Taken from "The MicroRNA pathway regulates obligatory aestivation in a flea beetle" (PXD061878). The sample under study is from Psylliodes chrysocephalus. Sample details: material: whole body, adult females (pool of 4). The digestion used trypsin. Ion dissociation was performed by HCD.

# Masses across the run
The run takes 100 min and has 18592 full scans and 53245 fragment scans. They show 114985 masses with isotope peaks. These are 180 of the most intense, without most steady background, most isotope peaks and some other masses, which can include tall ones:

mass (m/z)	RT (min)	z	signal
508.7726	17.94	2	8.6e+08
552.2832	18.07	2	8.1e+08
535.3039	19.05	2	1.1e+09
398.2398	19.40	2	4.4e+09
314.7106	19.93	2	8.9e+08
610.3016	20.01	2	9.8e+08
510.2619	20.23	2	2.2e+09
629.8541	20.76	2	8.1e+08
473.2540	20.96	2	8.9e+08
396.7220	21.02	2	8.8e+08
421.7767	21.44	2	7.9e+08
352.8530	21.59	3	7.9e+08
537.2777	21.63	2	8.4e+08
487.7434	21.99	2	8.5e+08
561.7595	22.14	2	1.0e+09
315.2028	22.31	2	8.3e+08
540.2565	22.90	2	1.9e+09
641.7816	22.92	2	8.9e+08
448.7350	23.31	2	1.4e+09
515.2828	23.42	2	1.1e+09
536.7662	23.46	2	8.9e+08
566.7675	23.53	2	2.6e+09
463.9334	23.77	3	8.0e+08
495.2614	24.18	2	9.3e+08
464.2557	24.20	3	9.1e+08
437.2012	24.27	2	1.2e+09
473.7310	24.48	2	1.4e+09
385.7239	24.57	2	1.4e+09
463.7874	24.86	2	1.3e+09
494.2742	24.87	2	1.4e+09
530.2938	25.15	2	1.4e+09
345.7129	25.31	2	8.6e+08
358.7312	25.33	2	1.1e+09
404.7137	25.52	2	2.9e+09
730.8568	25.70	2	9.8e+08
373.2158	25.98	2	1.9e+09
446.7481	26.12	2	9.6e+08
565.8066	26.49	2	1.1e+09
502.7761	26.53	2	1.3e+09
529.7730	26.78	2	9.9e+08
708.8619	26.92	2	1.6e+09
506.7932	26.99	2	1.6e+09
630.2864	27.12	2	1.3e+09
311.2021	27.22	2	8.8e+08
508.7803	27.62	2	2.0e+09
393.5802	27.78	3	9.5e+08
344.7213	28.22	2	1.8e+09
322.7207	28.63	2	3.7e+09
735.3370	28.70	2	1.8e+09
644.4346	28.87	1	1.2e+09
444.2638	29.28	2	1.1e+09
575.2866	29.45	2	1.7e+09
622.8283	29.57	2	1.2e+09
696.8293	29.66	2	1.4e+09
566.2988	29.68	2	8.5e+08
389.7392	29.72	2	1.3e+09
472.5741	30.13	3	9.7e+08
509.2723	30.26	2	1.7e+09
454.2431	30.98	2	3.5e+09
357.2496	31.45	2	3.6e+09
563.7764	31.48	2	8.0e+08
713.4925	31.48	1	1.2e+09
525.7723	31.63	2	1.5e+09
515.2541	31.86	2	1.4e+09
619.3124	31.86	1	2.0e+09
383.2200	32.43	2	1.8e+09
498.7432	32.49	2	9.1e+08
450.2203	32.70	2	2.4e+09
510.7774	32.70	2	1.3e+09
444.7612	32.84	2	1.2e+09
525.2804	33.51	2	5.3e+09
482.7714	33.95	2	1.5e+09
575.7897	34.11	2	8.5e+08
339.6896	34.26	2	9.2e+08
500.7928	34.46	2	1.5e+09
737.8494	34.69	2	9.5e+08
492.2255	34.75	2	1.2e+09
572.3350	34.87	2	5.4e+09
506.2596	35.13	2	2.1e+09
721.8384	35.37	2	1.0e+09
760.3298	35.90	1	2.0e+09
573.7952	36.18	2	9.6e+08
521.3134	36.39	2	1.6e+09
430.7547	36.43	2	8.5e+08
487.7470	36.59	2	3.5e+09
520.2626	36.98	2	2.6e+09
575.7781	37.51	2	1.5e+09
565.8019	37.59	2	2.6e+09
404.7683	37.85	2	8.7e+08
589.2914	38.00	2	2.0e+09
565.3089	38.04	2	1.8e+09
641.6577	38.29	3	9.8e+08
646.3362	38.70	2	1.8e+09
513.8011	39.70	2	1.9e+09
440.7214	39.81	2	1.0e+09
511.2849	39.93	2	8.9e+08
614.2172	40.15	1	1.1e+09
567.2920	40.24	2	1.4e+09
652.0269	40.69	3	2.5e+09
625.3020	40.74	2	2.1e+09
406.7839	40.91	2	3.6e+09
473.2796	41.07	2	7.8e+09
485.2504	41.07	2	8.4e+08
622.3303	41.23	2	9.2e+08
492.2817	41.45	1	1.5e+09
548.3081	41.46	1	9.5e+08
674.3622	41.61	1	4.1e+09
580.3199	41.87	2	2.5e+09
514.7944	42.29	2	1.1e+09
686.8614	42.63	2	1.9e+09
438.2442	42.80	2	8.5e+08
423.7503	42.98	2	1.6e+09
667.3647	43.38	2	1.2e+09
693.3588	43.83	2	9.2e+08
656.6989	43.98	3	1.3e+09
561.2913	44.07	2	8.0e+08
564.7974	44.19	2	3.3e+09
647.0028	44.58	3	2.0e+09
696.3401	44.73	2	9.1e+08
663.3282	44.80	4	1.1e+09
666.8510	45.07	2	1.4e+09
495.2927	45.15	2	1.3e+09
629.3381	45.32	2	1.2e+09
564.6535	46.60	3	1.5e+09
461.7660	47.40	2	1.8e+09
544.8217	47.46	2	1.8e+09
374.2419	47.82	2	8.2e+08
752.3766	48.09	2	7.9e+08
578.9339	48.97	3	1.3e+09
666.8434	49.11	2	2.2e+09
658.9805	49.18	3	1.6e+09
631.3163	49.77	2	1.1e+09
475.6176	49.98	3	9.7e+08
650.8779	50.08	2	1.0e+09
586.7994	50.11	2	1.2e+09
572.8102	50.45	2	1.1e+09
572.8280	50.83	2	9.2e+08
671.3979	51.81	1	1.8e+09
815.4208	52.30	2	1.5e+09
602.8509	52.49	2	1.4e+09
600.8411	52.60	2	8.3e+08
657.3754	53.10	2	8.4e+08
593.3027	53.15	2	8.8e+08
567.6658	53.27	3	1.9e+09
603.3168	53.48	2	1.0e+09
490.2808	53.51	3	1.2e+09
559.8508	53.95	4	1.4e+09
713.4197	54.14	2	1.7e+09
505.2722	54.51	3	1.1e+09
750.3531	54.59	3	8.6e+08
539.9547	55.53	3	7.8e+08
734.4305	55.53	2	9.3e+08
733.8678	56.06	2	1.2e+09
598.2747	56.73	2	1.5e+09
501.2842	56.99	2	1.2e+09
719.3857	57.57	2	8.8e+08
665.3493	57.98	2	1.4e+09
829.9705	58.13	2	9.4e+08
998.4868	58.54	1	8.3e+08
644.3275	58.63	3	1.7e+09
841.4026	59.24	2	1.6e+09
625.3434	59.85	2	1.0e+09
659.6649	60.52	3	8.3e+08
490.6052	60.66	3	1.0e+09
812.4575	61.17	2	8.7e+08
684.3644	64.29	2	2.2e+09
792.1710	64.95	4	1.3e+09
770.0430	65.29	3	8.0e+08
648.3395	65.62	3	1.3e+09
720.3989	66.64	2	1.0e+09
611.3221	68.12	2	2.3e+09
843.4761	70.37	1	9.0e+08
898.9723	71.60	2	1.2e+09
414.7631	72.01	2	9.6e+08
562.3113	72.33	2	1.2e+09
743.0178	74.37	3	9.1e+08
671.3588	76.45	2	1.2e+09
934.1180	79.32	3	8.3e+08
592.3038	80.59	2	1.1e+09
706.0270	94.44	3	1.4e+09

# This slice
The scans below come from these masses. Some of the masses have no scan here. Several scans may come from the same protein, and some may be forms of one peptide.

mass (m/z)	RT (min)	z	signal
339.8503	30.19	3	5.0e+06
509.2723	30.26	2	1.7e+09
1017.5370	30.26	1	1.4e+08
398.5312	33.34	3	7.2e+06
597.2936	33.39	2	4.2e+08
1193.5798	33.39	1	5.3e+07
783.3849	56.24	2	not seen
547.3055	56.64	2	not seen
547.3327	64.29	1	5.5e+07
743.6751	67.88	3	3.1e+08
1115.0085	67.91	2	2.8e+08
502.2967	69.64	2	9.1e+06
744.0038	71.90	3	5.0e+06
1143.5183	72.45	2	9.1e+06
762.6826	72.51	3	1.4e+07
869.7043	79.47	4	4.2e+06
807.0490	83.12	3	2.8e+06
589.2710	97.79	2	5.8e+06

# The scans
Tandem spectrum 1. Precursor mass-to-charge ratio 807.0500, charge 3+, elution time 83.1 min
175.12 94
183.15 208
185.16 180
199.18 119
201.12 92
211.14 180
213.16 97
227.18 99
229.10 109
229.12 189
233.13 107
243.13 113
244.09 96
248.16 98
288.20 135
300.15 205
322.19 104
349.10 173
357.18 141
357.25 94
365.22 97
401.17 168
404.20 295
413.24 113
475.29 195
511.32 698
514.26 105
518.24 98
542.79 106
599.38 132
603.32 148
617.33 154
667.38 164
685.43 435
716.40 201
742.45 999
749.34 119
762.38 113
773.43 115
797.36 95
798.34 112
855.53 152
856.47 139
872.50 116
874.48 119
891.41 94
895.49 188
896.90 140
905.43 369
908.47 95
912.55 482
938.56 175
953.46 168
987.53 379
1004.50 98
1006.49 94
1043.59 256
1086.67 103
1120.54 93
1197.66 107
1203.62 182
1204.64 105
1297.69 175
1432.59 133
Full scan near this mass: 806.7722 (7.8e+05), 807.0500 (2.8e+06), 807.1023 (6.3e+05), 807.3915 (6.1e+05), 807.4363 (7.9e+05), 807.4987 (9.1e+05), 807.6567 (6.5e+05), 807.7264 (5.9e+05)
Peak annotations: 896.90: y15^2+, 953.46: y16^2+ +L, 401.17: b4, 514.26: b5 +I
Peptide: N(deam)GLDILC(cam)EFTDQQHIIDAMGK
Chance of being right: 35%
Source protein: LRRCT domain-containing protein (PSYICH_LOCUS11682, A0A9P0GCH7), if the peptide is right

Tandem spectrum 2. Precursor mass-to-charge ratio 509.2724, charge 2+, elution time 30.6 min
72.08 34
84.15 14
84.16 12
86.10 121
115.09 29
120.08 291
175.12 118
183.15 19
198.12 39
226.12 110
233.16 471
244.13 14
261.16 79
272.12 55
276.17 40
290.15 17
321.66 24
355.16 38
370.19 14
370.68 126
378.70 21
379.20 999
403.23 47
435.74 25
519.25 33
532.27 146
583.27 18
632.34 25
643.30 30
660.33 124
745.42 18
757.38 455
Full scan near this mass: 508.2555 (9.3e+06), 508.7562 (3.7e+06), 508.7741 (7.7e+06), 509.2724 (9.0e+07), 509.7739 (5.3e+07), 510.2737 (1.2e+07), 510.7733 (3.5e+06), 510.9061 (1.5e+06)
Peak annotations: 175.12: y1 +R, 290.15: y2 +D, 403.23: y3 +I, 532.27: y4 +E, 660.33: y5 +Q, 757.38: y6 +P, 379.20: y6^2+, 435.74: y7^2+ +L, 261.16: b2 +FL, 643.30: y5-NH3, 321.66: y5-H2O^2+, 370.19: y6-H2O^2+, 370.68: y6-NH3^2+, 233.16: a2, 198.12: internal PQ-CO, 226.12: internal PQ, 355.16: internal PQE, 583.27: internal PQEID, 86.10: immonium L/I, 120.08: immonium F
Peptide: FLPQEIDR
Chance of being right: 99%
Source protein: Uncharacterized protein (PSYICH_LOCUS1702, A0A9P0CBI3)

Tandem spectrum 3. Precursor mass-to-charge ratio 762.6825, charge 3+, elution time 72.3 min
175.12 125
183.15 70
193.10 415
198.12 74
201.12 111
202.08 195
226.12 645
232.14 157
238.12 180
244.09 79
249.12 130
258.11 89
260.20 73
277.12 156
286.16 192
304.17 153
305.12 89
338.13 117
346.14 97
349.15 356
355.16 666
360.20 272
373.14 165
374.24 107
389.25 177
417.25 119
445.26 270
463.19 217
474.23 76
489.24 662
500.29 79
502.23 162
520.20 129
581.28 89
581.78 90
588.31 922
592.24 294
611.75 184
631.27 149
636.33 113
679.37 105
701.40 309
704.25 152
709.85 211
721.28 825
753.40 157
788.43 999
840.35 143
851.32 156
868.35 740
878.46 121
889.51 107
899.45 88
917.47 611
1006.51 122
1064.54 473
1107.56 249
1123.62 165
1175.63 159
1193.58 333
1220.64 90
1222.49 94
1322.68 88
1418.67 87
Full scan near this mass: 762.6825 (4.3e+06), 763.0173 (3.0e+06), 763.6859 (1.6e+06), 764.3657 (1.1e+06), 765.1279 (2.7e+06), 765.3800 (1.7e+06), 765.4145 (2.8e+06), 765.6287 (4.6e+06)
Peak annotations: 175.12: y1 +R, 232.14: y2 +G, 360.20: y3 +Q, 489.24: y4 +E, 588.31: y5 +V, 788.43: y7 +SL, 917.47: y8 +E, 1064.54: y9 +F, 1193.58: y10 +E, 709.85: y12^2+ +PQ, 349.15: b2 +(cam)-YQ, 463.19: b3 +N, 592.24: b4 +E, 721.28: b5 +E, 868.35: b6 +F, 1222.49: b9 +PQE, 899.45: y8-H2O, 704.25: b5-NH3, 851.32: b6-NH3, 193.10: a1, 840.35: a6, 198.12: internal PQ-CO, 201.12: internal SL, 226.12: internal PQ, 244.09: internal NE, 249.12: internal EF-CO, 258.11: internal QE, 277.12: internal EF, 355.16: internal PQE, 373.14: internal NEE, 502.23: internal EFPQ, 520.20: internal NEEF, 631.27: internal PQEFE
Peptide: (cam)-YQNEEFPQEFESLVEQGR
Chance of being right: 70%
Source protein: Uncharacterized protein (PSYICH_LOCUS1702, A0A9P0CBI3), if the peptide is right

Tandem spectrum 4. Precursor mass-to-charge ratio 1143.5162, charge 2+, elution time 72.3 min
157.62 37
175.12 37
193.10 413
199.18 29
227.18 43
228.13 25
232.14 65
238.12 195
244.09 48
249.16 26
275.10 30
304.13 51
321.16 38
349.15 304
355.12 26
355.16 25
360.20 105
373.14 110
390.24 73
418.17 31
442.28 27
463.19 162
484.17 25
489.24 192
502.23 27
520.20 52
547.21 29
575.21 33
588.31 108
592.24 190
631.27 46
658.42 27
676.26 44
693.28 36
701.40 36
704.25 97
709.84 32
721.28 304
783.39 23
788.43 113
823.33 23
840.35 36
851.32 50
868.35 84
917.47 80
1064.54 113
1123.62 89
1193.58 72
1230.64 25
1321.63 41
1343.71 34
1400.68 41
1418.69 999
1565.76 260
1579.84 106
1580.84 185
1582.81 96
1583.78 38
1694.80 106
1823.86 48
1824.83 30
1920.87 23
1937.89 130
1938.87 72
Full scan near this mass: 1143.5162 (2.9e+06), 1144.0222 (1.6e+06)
Peak annotations: 175.12: y1 +R, 232.14: y2 +G, 360.20: y3 +Q, 489.24: y4 +E, 588.31: y5 +V, 701.40: y6 +L, 788.43: y7 +S, 917.47: y8 +E, 1064.54: y9 +F, 1193.58: y10 +E, 1321.63: y11 +Q, 1418.69: y12 +P, 709.84: y12^2+, 1565.76: y13 +F, 783.39: y13^2+, 1694.80: y14 +E, 1823.86: y15 +E, 1937.89: y16 +N, 349.15: b2 +(cam)-YQ, 463.19: b3 +N, 592.24: b4 +E, 721.28: b5 +E, 868.35: b6 +F, 1400.68: y12-H2O, 1920.87: y16-NH3, 575.21: b4-NH3, 704.25: b5-NH3, 851.32: b6-NH3, 193.10: a1, 321.16: a2, 693.28: a5, 840.35: a6, 244.09: internal NE, 355.16: internal PQE, 373.14: internal NEE, 502.23: internal EFPQ, 520.20: internal NEEF, 631.27: internal PQEFE
Peptide: (cam)-YQNEEFPQEFESLVEQGR
Chance of being right: 60%
Source protein: Uncharacterized protein (PSYICH_LOCUS1702, A0A9P0CBI3), if the peptide is right

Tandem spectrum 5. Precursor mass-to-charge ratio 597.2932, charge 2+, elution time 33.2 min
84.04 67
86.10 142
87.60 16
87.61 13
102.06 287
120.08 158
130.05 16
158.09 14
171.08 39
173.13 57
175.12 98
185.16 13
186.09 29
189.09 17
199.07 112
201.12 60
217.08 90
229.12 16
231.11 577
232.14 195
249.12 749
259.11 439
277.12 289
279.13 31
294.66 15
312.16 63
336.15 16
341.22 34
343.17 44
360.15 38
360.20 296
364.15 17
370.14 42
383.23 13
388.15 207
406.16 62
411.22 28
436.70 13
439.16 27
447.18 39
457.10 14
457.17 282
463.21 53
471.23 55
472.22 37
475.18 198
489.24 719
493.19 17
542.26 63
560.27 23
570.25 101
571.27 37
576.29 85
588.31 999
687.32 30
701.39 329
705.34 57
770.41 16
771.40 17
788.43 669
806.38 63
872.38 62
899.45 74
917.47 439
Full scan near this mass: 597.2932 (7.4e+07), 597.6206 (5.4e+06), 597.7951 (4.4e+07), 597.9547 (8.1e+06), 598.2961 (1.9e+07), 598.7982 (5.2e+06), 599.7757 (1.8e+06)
Peak annotations: 175.12: y1 +R, 232.14: y2 +G, 360.20: y3 +Q, 489.24: y4 +E, 588.31: y5 +V, 294.66: y5^2+, 701.39: y6 +L, 788.43: y7 +S, 917.47: y8 +E, 277.12: b2 +EF, 406.16: b3 +E, 493.19: b4 +S, 705.34: b6 +LV, 158.09: y1-NH3, 343.17: y3-NH3, 471.23: y4-H2O, 472.22: y4-NH3, 771.40: y7-NH3, 899.45: y8-H2O, 259.11: b2-H2O, 388.15: b3-H2O, 475.18: b4-H2O, 102.06: a1, 249.12: a2, 173.13: internal SL-CO, 189.09: internal ES-CO, 199.07: internal ES-H2O, 201.12: internal SL, 217.08: internal ES, 229.12: internal VE, 364.15: internal FES, 84.04: immonium E-H2O, 86.10: immonium L/I, 120.08: immonium F
Peptide: EFESLVEQGR
Chance of being right: 99%
Source protein: Uncharacterized protein (PSYICH_LOCUS1702, A0A9P0CBI3)

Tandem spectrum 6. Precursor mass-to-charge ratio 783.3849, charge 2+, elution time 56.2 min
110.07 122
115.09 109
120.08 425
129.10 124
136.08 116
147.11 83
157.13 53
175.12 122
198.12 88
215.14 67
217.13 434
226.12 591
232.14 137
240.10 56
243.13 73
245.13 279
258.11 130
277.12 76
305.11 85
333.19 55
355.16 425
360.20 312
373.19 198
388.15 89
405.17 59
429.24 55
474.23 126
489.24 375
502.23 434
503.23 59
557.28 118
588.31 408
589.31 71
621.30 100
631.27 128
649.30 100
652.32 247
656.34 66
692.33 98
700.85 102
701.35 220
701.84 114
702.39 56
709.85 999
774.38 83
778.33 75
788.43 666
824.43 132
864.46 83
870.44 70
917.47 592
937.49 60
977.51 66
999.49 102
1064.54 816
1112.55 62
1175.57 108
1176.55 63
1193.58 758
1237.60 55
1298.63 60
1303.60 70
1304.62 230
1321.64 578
Against scan 5, this peptide measures about 372.18 Da heavier. Shared peaks include scan 5's y1, y2, y3, y4, y5, y7 and y8. Shifted by that mass: that scan's b2 to 649.30 (b5 here).
Peak annotations: 175.12: y1 +R, 232.14: y2 +G, 360.20: y3 +Q, 489.24: y4 +E, 588.31: y5 +V, 788.43: y7 +SL, 917.47: y8 +E, 1064.54: y9 +F, 1193.58: y10 +E, 1321.64: y11 +Q, 709.85: y12^2+ +P, 245.13: b2 +FP, 373.19: b3 +Q, 502.23: b4 +E, 649.30: b5 +F, 1175.57: y10-H2O, 1176.55: y10-NH3, 1304.62: y11-NH3, 652.32: y11-H2O^2+, 700.85: y12-H2O^2+, 217.13: a2, 474.23: a4, 621.30: a5, 774.38: prec-H2O^2+, 198.12: internal PQ-CO, 226.12: internal PQ, 240.10: internal QE-H2O, 258.11: internal QE, 277.12: internal EF, 355.16: internal PQE, 429.24: internal ESLV, 631.27: internal PQEFE, 120.08: immonium F
Peptide: FPQEFESLVEQGR
Chance of being right: 99%
Source protein: Uncharacterized protein (PSYICH_LOCUS1702, A0A9P0CBI3)

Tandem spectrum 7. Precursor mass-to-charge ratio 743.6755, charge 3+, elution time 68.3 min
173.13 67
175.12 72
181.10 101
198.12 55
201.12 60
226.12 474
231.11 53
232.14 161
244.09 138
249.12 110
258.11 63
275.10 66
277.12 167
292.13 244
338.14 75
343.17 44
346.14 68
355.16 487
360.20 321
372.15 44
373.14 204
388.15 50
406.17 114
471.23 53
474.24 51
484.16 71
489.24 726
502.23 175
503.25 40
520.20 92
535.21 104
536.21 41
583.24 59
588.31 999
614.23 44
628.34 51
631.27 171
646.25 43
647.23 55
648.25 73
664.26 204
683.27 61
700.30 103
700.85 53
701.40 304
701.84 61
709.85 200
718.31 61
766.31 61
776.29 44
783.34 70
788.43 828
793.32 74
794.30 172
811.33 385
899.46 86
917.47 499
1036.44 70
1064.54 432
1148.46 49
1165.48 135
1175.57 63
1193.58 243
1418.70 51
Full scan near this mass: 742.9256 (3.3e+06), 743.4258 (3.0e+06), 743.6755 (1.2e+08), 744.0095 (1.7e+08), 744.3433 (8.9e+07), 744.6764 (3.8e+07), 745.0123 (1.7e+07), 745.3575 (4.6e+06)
Relative to scan 6, the neutral mass is about 663.25 Da heavier. Shared peaks include that scan's y3, y4, y5, y7, y8, y9, y10 and y12^2+. Moved by the same mass: scan 6's b3 to 1036.44 (b8 here), b4 to 1165.48 (b9 here).
Peak annotations: 175.12: y1 +R, 232.14: y2 +G, 360.20: y3 +Q, 489.24: y4 +E, 588.31: y5 +V, 788.43: y7 +SL, 917.47: y8 +E, 1064.54: y9 +F, 1193.58: y10 +E, 1418.70: y12 +PQ, 709.85: y12^2+, 292.13: b2 +YQ, 406.17: b3 +N, 535.21: b4 +E, 664.26: b5 +E, 811.33: b6 +F, 1036.44: b8 +PQ, 1165.48: b9 +E, 343.17: y3-NH3, 471.23: y4-H2O, 899.46: y8-H2O, 1175.57: y10-H2O, 700.85: y12-H2O^2+, 275.10: b2-NH3, 646.25: b5-H2O, 647.23: b5-NH3, 793.32: b6-H2O, 794.30: b6-NH3, 1148.46: b9-NH3, 173.13: internal SL-CO, 198.12: internal PQ-CO, 201.12: internal SL, 226.12: internal PQ, 244.09: internal NE, 249.12: internal EF-CO, 258.11: internal QE, 277.12: internal EF, 355.16: internal PQE, 372.15: internal QNE, 373.14: internal NEE, 502.23: internal EFPQ, 520.20: internal NEEF, 631.27: internal PQEFE, 718.31: internal PQEFES
Peptide: YQNEEFPQEFESLVEQGR
Chance of being right: 99%
Source protein: Uncharacterized protein (PSYICH_LOCUS1702, A0A9P0CBI3)

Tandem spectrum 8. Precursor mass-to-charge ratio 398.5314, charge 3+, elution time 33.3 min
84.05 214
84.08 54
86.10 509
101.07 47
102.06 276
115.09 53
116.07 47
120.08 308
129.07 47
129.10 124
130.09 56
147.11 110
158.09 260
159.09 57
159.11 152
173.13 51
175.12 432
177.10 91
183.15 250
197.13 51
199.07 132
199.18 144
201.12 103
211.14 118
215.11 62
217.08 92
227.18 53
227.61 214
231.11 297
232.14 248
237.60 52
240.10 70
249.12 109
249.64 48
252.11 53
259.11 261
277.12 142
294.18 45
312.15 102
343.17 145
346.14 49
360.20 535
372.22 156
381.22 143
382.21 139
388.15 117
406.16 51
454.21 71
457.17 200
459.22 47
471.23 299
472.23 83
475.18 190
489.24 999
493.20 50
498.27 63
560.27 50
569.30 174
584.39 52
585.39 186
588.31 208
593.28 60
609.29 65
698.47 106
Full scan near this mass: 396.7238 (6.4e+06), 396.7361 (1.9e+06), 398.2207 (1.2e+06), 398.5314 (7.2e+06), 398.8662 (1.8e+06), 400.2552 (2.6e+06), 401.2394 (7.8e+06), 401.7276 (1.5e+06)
Same neutral mass as scan 5, at another charge and at about the same time. Recurring here: that scan's b2, b3, b4, y1, y2, y3, y4 and y5.
Peak annotations: 175.12: y1 +R, 232.14: y2 +G, 360.20: y3 +Q, 489.24: y4 +E, 588.31: y5 +V, 277.12: b2 +EF, 406.16: b3 +E, 493.20: b4 +S, 158.09: y1-NH3, 215.11: y2-NH3, 343.17: y3-NH3, 471.23: y4-H2O, 259.11: b2-H2O, 388.15: b3-H2O, 475.18: b4-H2O, 102.06: a1, 249.12: a2, 173.13: internal SL-CO, 199.07: internal ES-H2O, 201.12: internal SL, 217.08: internal ES, 84.05: immonium E-H2O, 86.10: immonium L/I, 101.07: immonium Q, 120.08: immonium F
Peptide: EFESLVEQGR
Chance of being right: 99%
Source protein: Uncharacterized protein (PSYICH_LOCUS1702, A0A9P0CBI3)

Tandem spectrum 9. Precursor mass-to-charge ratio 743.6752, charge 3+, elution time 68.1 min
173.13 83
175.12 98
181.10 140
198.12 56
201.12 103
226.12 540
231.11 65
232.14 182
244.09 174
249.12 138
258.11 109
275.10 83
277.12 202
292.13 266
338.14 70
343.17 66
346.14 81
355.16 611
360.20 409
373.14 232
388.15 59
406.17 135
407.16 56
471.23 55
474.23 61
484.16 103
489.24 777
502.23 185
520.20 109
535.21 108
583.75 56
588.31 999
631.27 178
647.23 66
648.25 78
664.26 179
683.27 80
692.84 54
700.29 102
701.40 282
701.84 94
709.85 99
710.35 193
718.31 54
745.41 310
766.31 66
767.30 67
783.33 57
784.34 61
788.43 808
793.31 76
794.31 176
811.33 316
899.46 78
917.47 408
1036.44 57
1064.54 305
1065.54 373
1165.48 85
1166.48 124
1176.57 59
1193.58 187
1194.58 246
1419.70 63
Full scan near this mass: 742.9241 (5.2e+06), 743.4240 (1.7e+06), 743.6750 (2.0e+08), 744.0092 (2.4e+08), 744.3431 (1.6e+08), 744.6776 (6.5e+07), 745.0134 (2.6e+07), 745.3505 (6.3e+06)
Same precursor as scan 7 and at about the same time. Recurring here: scan 7's y3, y4, y5, y7, y8, y9, y10 and y12^2+.
Peak annotations: 175.12: y1 +R, 232.14: y2 +G, 360.20: y3 +Q, 489.24: y4 +E, 588.31: y5 +V, 788.43: y7 +SL, 917.47: y8 +E, 1064.54: y9 +F, 1193.58: y10 +E, 709.85: y12^2+ +PQ, 292.13: b2 +YQ, 406.17: b3 +N, 535.21: b4 +E, 664.26: b5 +E, 811.33: b6 +F, 1036.44: b8 +PQ, 1165.48: b9 +E, 343.17: y3-NH3, 471.23: y4-H2O, 899.46: y8-H2O, 275.10: b2-NH3, 647.23: b5-NH3, 793.31: b6-H2O, 794.31: b6-NH3, 783.33: a6, 173.13: internal SL-CO, 198.12: internal PQ-CO, 201.12: internal SL, 226.12: internal PQ, 244.09: internal NE, 249.12: internal EF-CO, 258.11: internal QE, 277.12: internal EF, 355.16: internal PQE, 373.14: internal NEE, 502.23: internal EFPQ, 520.20: internal NEEF, 631.27: internal PQEFE, 718.31: internal PQEFES, 1065.54: y9 isotope, 1194.58: y10 isotope
Peptide: YQNEEFPQEFESLVEQGR
Chance of being right: 99%
Source protein: Uncharacterized protein (PSYICH_LOCUS1702, A0A9P0CBI3)

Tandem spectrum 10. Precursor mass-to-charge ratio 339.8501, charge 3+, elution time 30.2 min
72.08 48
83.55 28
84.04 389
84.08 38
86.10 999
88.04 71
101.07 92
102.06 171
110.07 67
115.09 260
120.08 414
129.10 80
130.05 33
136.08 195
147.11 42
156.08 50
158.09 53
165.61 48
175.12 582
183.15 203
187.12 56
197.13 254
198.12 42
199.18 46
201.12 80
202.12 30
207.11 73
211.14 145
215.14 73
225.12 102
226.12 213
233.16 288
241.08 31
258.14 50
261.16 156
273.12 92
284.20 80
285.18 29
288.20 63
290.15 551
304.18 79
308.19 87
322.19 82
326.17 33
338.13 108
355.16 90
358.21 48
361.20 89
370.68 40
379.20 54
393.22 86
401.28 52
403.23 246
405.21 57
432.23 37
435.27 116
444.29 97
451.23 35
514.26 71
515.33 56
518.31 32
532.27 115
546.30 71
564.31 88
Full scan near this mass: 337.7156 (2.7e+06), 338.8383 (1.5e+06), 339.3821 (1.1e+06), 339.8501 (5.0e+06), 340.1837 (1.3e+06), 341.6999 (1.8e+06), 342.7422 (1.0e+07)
Same neutral mass as scan 2, at another charge and at about the same time. Recurring here: that scan's b2, y1, y2, y3, y4 and y6^2+.
Peak annotations: 175.12: y1 +R, 290.15: y2 +D, 403.23: y3 +I, 202.12: y3^2+, 532.27: y4 +E, 379.20: y6^2+ +PQ, 261.16: b2 +FL, 358.21: b3 +P, 158.09: y1-NH3, 273.12: y2-NH3, 514.26: y4-H2O, 370.68: y6-NH3^2+, 233.16: a2, 183.15: internal LP-CO, 198.12: internal PQ-CO, 211.14: internal LP, 226.12: internal PQ, 355.16: internal PQE, 84.04: immonium E-H2O, 86.10: immonium L/I, 88.04: immonium D, 101.07: immonium Q, 102.06: immonium E, 120.08: immonium F
Peptide: FLPQEIDR
Chance of being right: 99%
Source protein: Uncharacterized protein (PSYICH_LOCUS1702, A0A9P0CBI3)

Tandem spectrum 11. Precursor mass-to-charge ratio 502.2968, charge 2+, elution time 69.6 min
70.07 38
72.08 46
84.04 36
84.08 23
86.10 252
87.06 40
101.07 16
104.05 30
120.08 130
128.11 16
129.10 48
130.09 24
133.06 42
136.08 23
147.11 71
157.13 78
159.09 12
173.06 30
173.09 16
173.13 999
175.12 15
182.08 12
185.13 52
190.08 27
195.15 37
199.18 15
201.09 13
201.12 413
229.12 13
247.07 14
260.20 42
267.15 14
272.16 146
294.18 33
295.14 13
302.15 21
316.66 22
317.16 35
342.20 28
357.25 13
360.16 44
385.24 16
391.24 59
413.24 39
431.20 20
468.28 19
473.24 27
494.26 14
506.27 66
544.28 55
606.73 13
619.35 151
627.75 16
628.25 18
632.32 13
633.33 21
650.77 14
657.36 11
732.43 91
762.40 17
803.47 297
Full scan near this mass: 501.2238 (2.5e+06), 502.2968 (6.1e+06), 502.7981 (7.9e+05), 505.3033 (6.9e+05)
Peak annotations: 147.11: y1 +K, 260.20: y2 +L, 391.24: y3 +M, 506.27: y4 +D, 619.35: y5 +L, 732.43: y6 +I, 803.47: y7 +A, 201.12: b2 +SL, 272.16: b3 +A, 385.24: b4 +I, 129.10: y1-H2O, 130.09: y1-NH3, 173.13: a2, 357.25: a4, 157.13: internal LA-CO, 185.13: internal LA, 229.12: internal LD, 247.07: internal DM, 342.20: internal ILD, 360.16: internal LDM, 413.24: internal AILD, 473.24: internal ILDM, 84.08: immonium K-NH3, 86.10: immonium L/I, 104.05: immonium M
Peptide: SLAILDMLK
Chance of being right: 99%
Source protein: LRRCT domain-containing protein (PSYICH_LOCUS11682, A0A9P0GCH7)

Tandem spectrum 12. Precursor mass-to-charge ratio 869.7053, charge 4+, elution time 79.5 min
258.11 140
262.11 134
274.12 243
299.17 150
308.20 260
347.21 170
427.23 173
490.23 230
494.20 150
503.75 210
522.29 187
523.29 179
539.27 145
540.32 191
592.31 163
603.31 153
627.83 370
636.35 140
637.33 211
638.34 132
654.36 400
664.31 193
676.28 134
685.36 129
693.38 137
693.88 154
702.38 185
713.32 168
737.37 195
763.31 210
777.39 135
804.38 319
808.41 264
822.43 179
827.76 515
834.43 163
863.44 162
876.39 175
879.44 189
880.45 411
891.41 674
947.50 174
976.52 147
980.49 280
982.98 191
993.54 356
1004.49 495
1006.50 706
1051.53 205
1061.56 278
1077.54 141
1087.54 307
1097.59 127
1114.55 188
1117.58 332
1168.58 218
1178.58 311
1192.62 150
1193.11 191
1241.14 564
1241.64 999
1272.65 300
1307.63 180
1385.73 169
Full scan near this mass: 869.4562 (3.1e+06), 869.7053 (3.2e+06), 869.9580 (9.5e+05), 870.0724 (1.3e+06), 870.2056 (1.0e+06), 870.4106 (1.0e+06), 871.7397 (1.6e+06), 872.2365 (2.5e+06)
Peak annotations: -
Peptide: none found

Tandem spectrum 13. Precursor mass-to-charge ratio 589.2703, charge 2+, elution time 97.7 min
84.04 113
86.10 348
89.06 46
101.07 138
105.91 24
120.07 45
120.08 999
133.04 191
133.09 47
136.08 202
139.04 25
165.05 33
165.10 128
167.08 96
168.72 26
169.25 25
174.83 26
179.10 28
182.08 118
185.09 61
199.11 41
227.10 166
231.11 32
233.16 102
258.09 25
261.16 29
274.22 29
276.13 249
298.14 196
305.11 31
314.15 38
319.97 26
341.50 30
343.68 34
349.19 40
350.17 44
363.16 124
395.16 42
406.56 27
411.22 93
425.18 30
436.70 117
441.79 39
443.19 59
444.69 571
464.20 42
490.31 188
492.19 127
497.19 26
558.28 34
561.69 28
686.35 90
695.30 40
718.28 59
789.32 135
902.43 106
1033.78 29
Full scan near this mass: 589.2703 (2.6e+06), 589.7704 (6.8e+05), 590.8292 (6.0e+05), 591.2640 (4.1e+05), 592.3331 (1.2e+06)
Peak annotations: -
Peptide: unknown

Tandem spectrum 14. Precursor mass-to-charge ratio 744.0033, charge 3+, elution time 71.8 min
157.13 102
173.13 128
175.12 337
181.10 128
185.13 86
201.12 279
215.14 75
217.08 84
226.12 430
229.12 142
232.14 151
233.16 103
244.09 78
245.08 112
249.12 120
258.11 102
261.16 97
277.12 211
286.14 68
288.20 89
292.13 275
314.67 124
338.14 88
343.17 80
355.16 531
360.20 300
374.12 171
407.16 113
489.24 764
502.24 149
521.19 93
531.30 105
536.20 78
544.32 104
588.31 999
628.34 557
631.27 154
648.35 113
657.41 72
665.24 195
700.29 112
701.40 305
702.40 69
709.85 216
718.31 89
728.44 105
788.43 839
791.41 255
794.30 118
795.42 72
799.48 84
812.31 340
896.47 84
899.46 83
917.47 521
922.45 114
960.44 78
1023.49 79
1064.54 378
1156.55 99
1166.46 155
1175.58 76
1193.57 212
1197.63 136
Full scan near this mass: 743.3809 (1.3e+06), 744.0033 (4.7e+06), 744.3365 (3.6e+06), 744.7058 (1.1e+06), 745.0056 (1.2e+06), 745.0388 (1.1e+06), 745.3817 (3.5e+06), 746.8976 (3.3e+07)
Relative to scan 7, this peptide measures about 0.98 Da heavier. Shared peaks include scan 7's y3, y4, y5, y7, y8, y9, y10 and y12^2+. Shifted by that mass: that scan's b3 to 407.16, b4 to 536.20, b5 to 665.24, b6 to 812.31, b9 to 1166.46.
Peak annotations: 175.12: y1 +R, 232.14: y2 +G, 360.20: y3 +Q, 489.24: y4 +E, 588.31: y5 +V, 701.40: y6 +L, 788.43: y7 +S, 917.47: y8 +E, 1064.54: y9 +F, 1193.57: y10 +E, 709.85: y12^2+ +PQ, 292.13: b2 +YQ, 407.16: b3 +N(deam), 536.20: b4 +E, 665.24: b5 +E, 812.31: b6 +F, 1166.46: b9 +PQE, 899.46: y8-H2O, 1175.58: y10-H2O, 794.30: b6-H2O, 173.13: internal SL-CO, 201.12: internal SL, 217.08: internal ES, 226.12: internal PQ, 229.12: internal VE, 244.09: internal QN(deam), 245.08: internal N(deam)E, 249.12: internal EF-CO, 258.11: internal QE, 277.12: internal EF, 355.16: internal PQE, 374.12: internal N(deam)EE, 521.19: internal N(deam)EEF, 631.27: internal PQEFE, 718.31: internal PQEFES
Peptide: YQN(deam)EEFPQEFESLVEQGR
Chance of being right: 95%
Source protein: Uncharacterized protein (PSYICH_LOCUS1702, A0A9P0CBI3)

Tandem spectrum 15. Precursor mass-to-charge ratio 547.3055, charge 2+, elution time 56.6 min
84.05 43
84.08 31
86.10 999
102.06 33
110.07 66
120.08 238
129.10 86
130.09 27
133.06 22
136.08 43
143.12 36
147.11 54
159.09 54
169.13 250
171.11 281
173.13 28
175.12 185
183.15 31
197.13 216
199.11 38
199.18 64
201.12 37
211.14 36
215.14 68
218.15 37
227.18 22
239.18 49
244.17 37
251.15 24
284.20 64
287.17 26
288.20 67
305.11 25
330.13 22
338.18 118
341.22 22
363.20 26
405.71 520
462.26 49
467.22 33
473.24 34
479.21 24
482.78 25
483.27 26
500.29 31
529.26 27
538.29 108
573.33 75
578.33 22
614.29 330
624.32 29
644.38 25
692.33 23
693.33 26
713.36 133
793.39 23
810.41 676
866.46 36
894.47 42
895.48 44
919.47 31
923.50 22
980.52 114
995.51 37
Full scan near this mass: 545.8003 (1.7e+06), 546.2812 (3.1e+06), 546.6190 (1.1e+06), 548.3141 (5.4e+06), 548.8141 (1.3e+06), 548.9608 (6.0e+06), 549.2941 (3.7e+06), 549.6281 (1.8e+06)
Peak annotations: 175.12: y1 +R, 338.18: y2 +Y, 467.22: y3 +E, 614.29: y4 +F, 713.36: y5 +V, 810.41: y6 +P, 405.71: y6^2+, 923.50: y7 +L, 462.26: y7^2+, 980.52: y8 +G, 171.11: b2 +IG, 284.20: b3 +L, 793.39: y6-NH3, 143.12: a2, 169.13: internal PV-CO, 183.15: internal LP-CO, 197.13: internal PV, 211.14: internal LP, 473.24: internal PVFE, 84.05: immonium E-H2O, 86.10: immonium L/I, 102.06: immonium E, 120.08: immonium F, 136.08: immonium Y
Peptide: IGLPVFEYR
Chance of being right: 99%
Source protein: RNA helicase (PSYICH_LOCUS11306, A0A9P0D6F2)

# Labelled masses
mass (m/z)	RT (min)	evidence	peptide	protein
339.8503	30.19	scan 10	FLPQEIDR	Uncharacterized protein (A0A9P0CBI3)
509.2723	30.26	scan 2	FLPQEIDR	Uncharacterized protein (A0A9P0CBI3)
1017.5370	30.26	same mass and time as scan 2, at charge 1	FLPQEIDR	Uncharacterized protein (A0A9P0CBI3)
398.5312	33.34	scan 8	EFESLVEQGR	Uncharacterized protein (A0A9P0CBI3)
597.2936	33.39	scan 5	EFESLVEQGR	Uncharacterized protein (A0A9P0CBI3)
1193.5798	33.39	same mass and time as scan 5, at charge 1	EFESLVEQGR	Uncharacterized protein (A0A9P0CBI3)
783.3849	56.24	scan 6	FPQEFESLVEQGR	Uncharacterized protein (A0A9P0CBI3)
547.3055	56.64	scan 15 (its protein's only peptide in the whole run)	IGLPVFEYR	RNA helicase (A0A9P0D6F2) (rests on one peptide)
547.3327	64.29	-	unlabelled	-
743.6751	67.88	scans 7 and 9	YQNEEFPQEFESLVEQGR	Uncharacterized protein (A0A9P0CBI3)
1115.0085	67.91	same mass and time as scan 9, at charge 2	YQNEEFPQEFESLVEQGR	Uncharacterized protein (A0A9P0CBI3)
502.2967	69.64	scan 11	SLAILDMLK	LRRCT domain-containing protein (A0A9P0GCH7)
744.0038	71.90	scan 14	YQN(deam)EEFPQEFESLVEQGR	Uncharacterized protein (A0A9P0CBI3)
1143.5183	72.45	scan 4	(cam)-YQNEEFPQEFESLVEQGR (uncertain)	Uncharacterized protein (A0A9P0CBI3), if the peptide is right
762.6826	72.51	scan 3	(cam)-YQNEEFPQEFESLVEQGR (uncertain)	Uncharacterized protein (A0A9P0CBI3), if the peptide is right
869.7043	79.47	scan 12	unlabelled	-
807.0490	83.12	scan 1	N(deam)GLDILC(cam)EFTDQQHIIDAMGK (only a guess)	LRRCT domain-containing protein (A0A9P0GCH7), if the peptide is right
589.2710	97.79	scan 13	unlabelled	-

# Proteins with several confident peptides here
- Scans 2, 5, 6, 7, 8, 9, 10 and 14: 4 peptides of Uncharacterized protein (PSYICH_LOCUS1702, A0A9P0CBI3). These scans cover residues 321-346 of its 375 residues. Scans 3 and 4 may belong here too.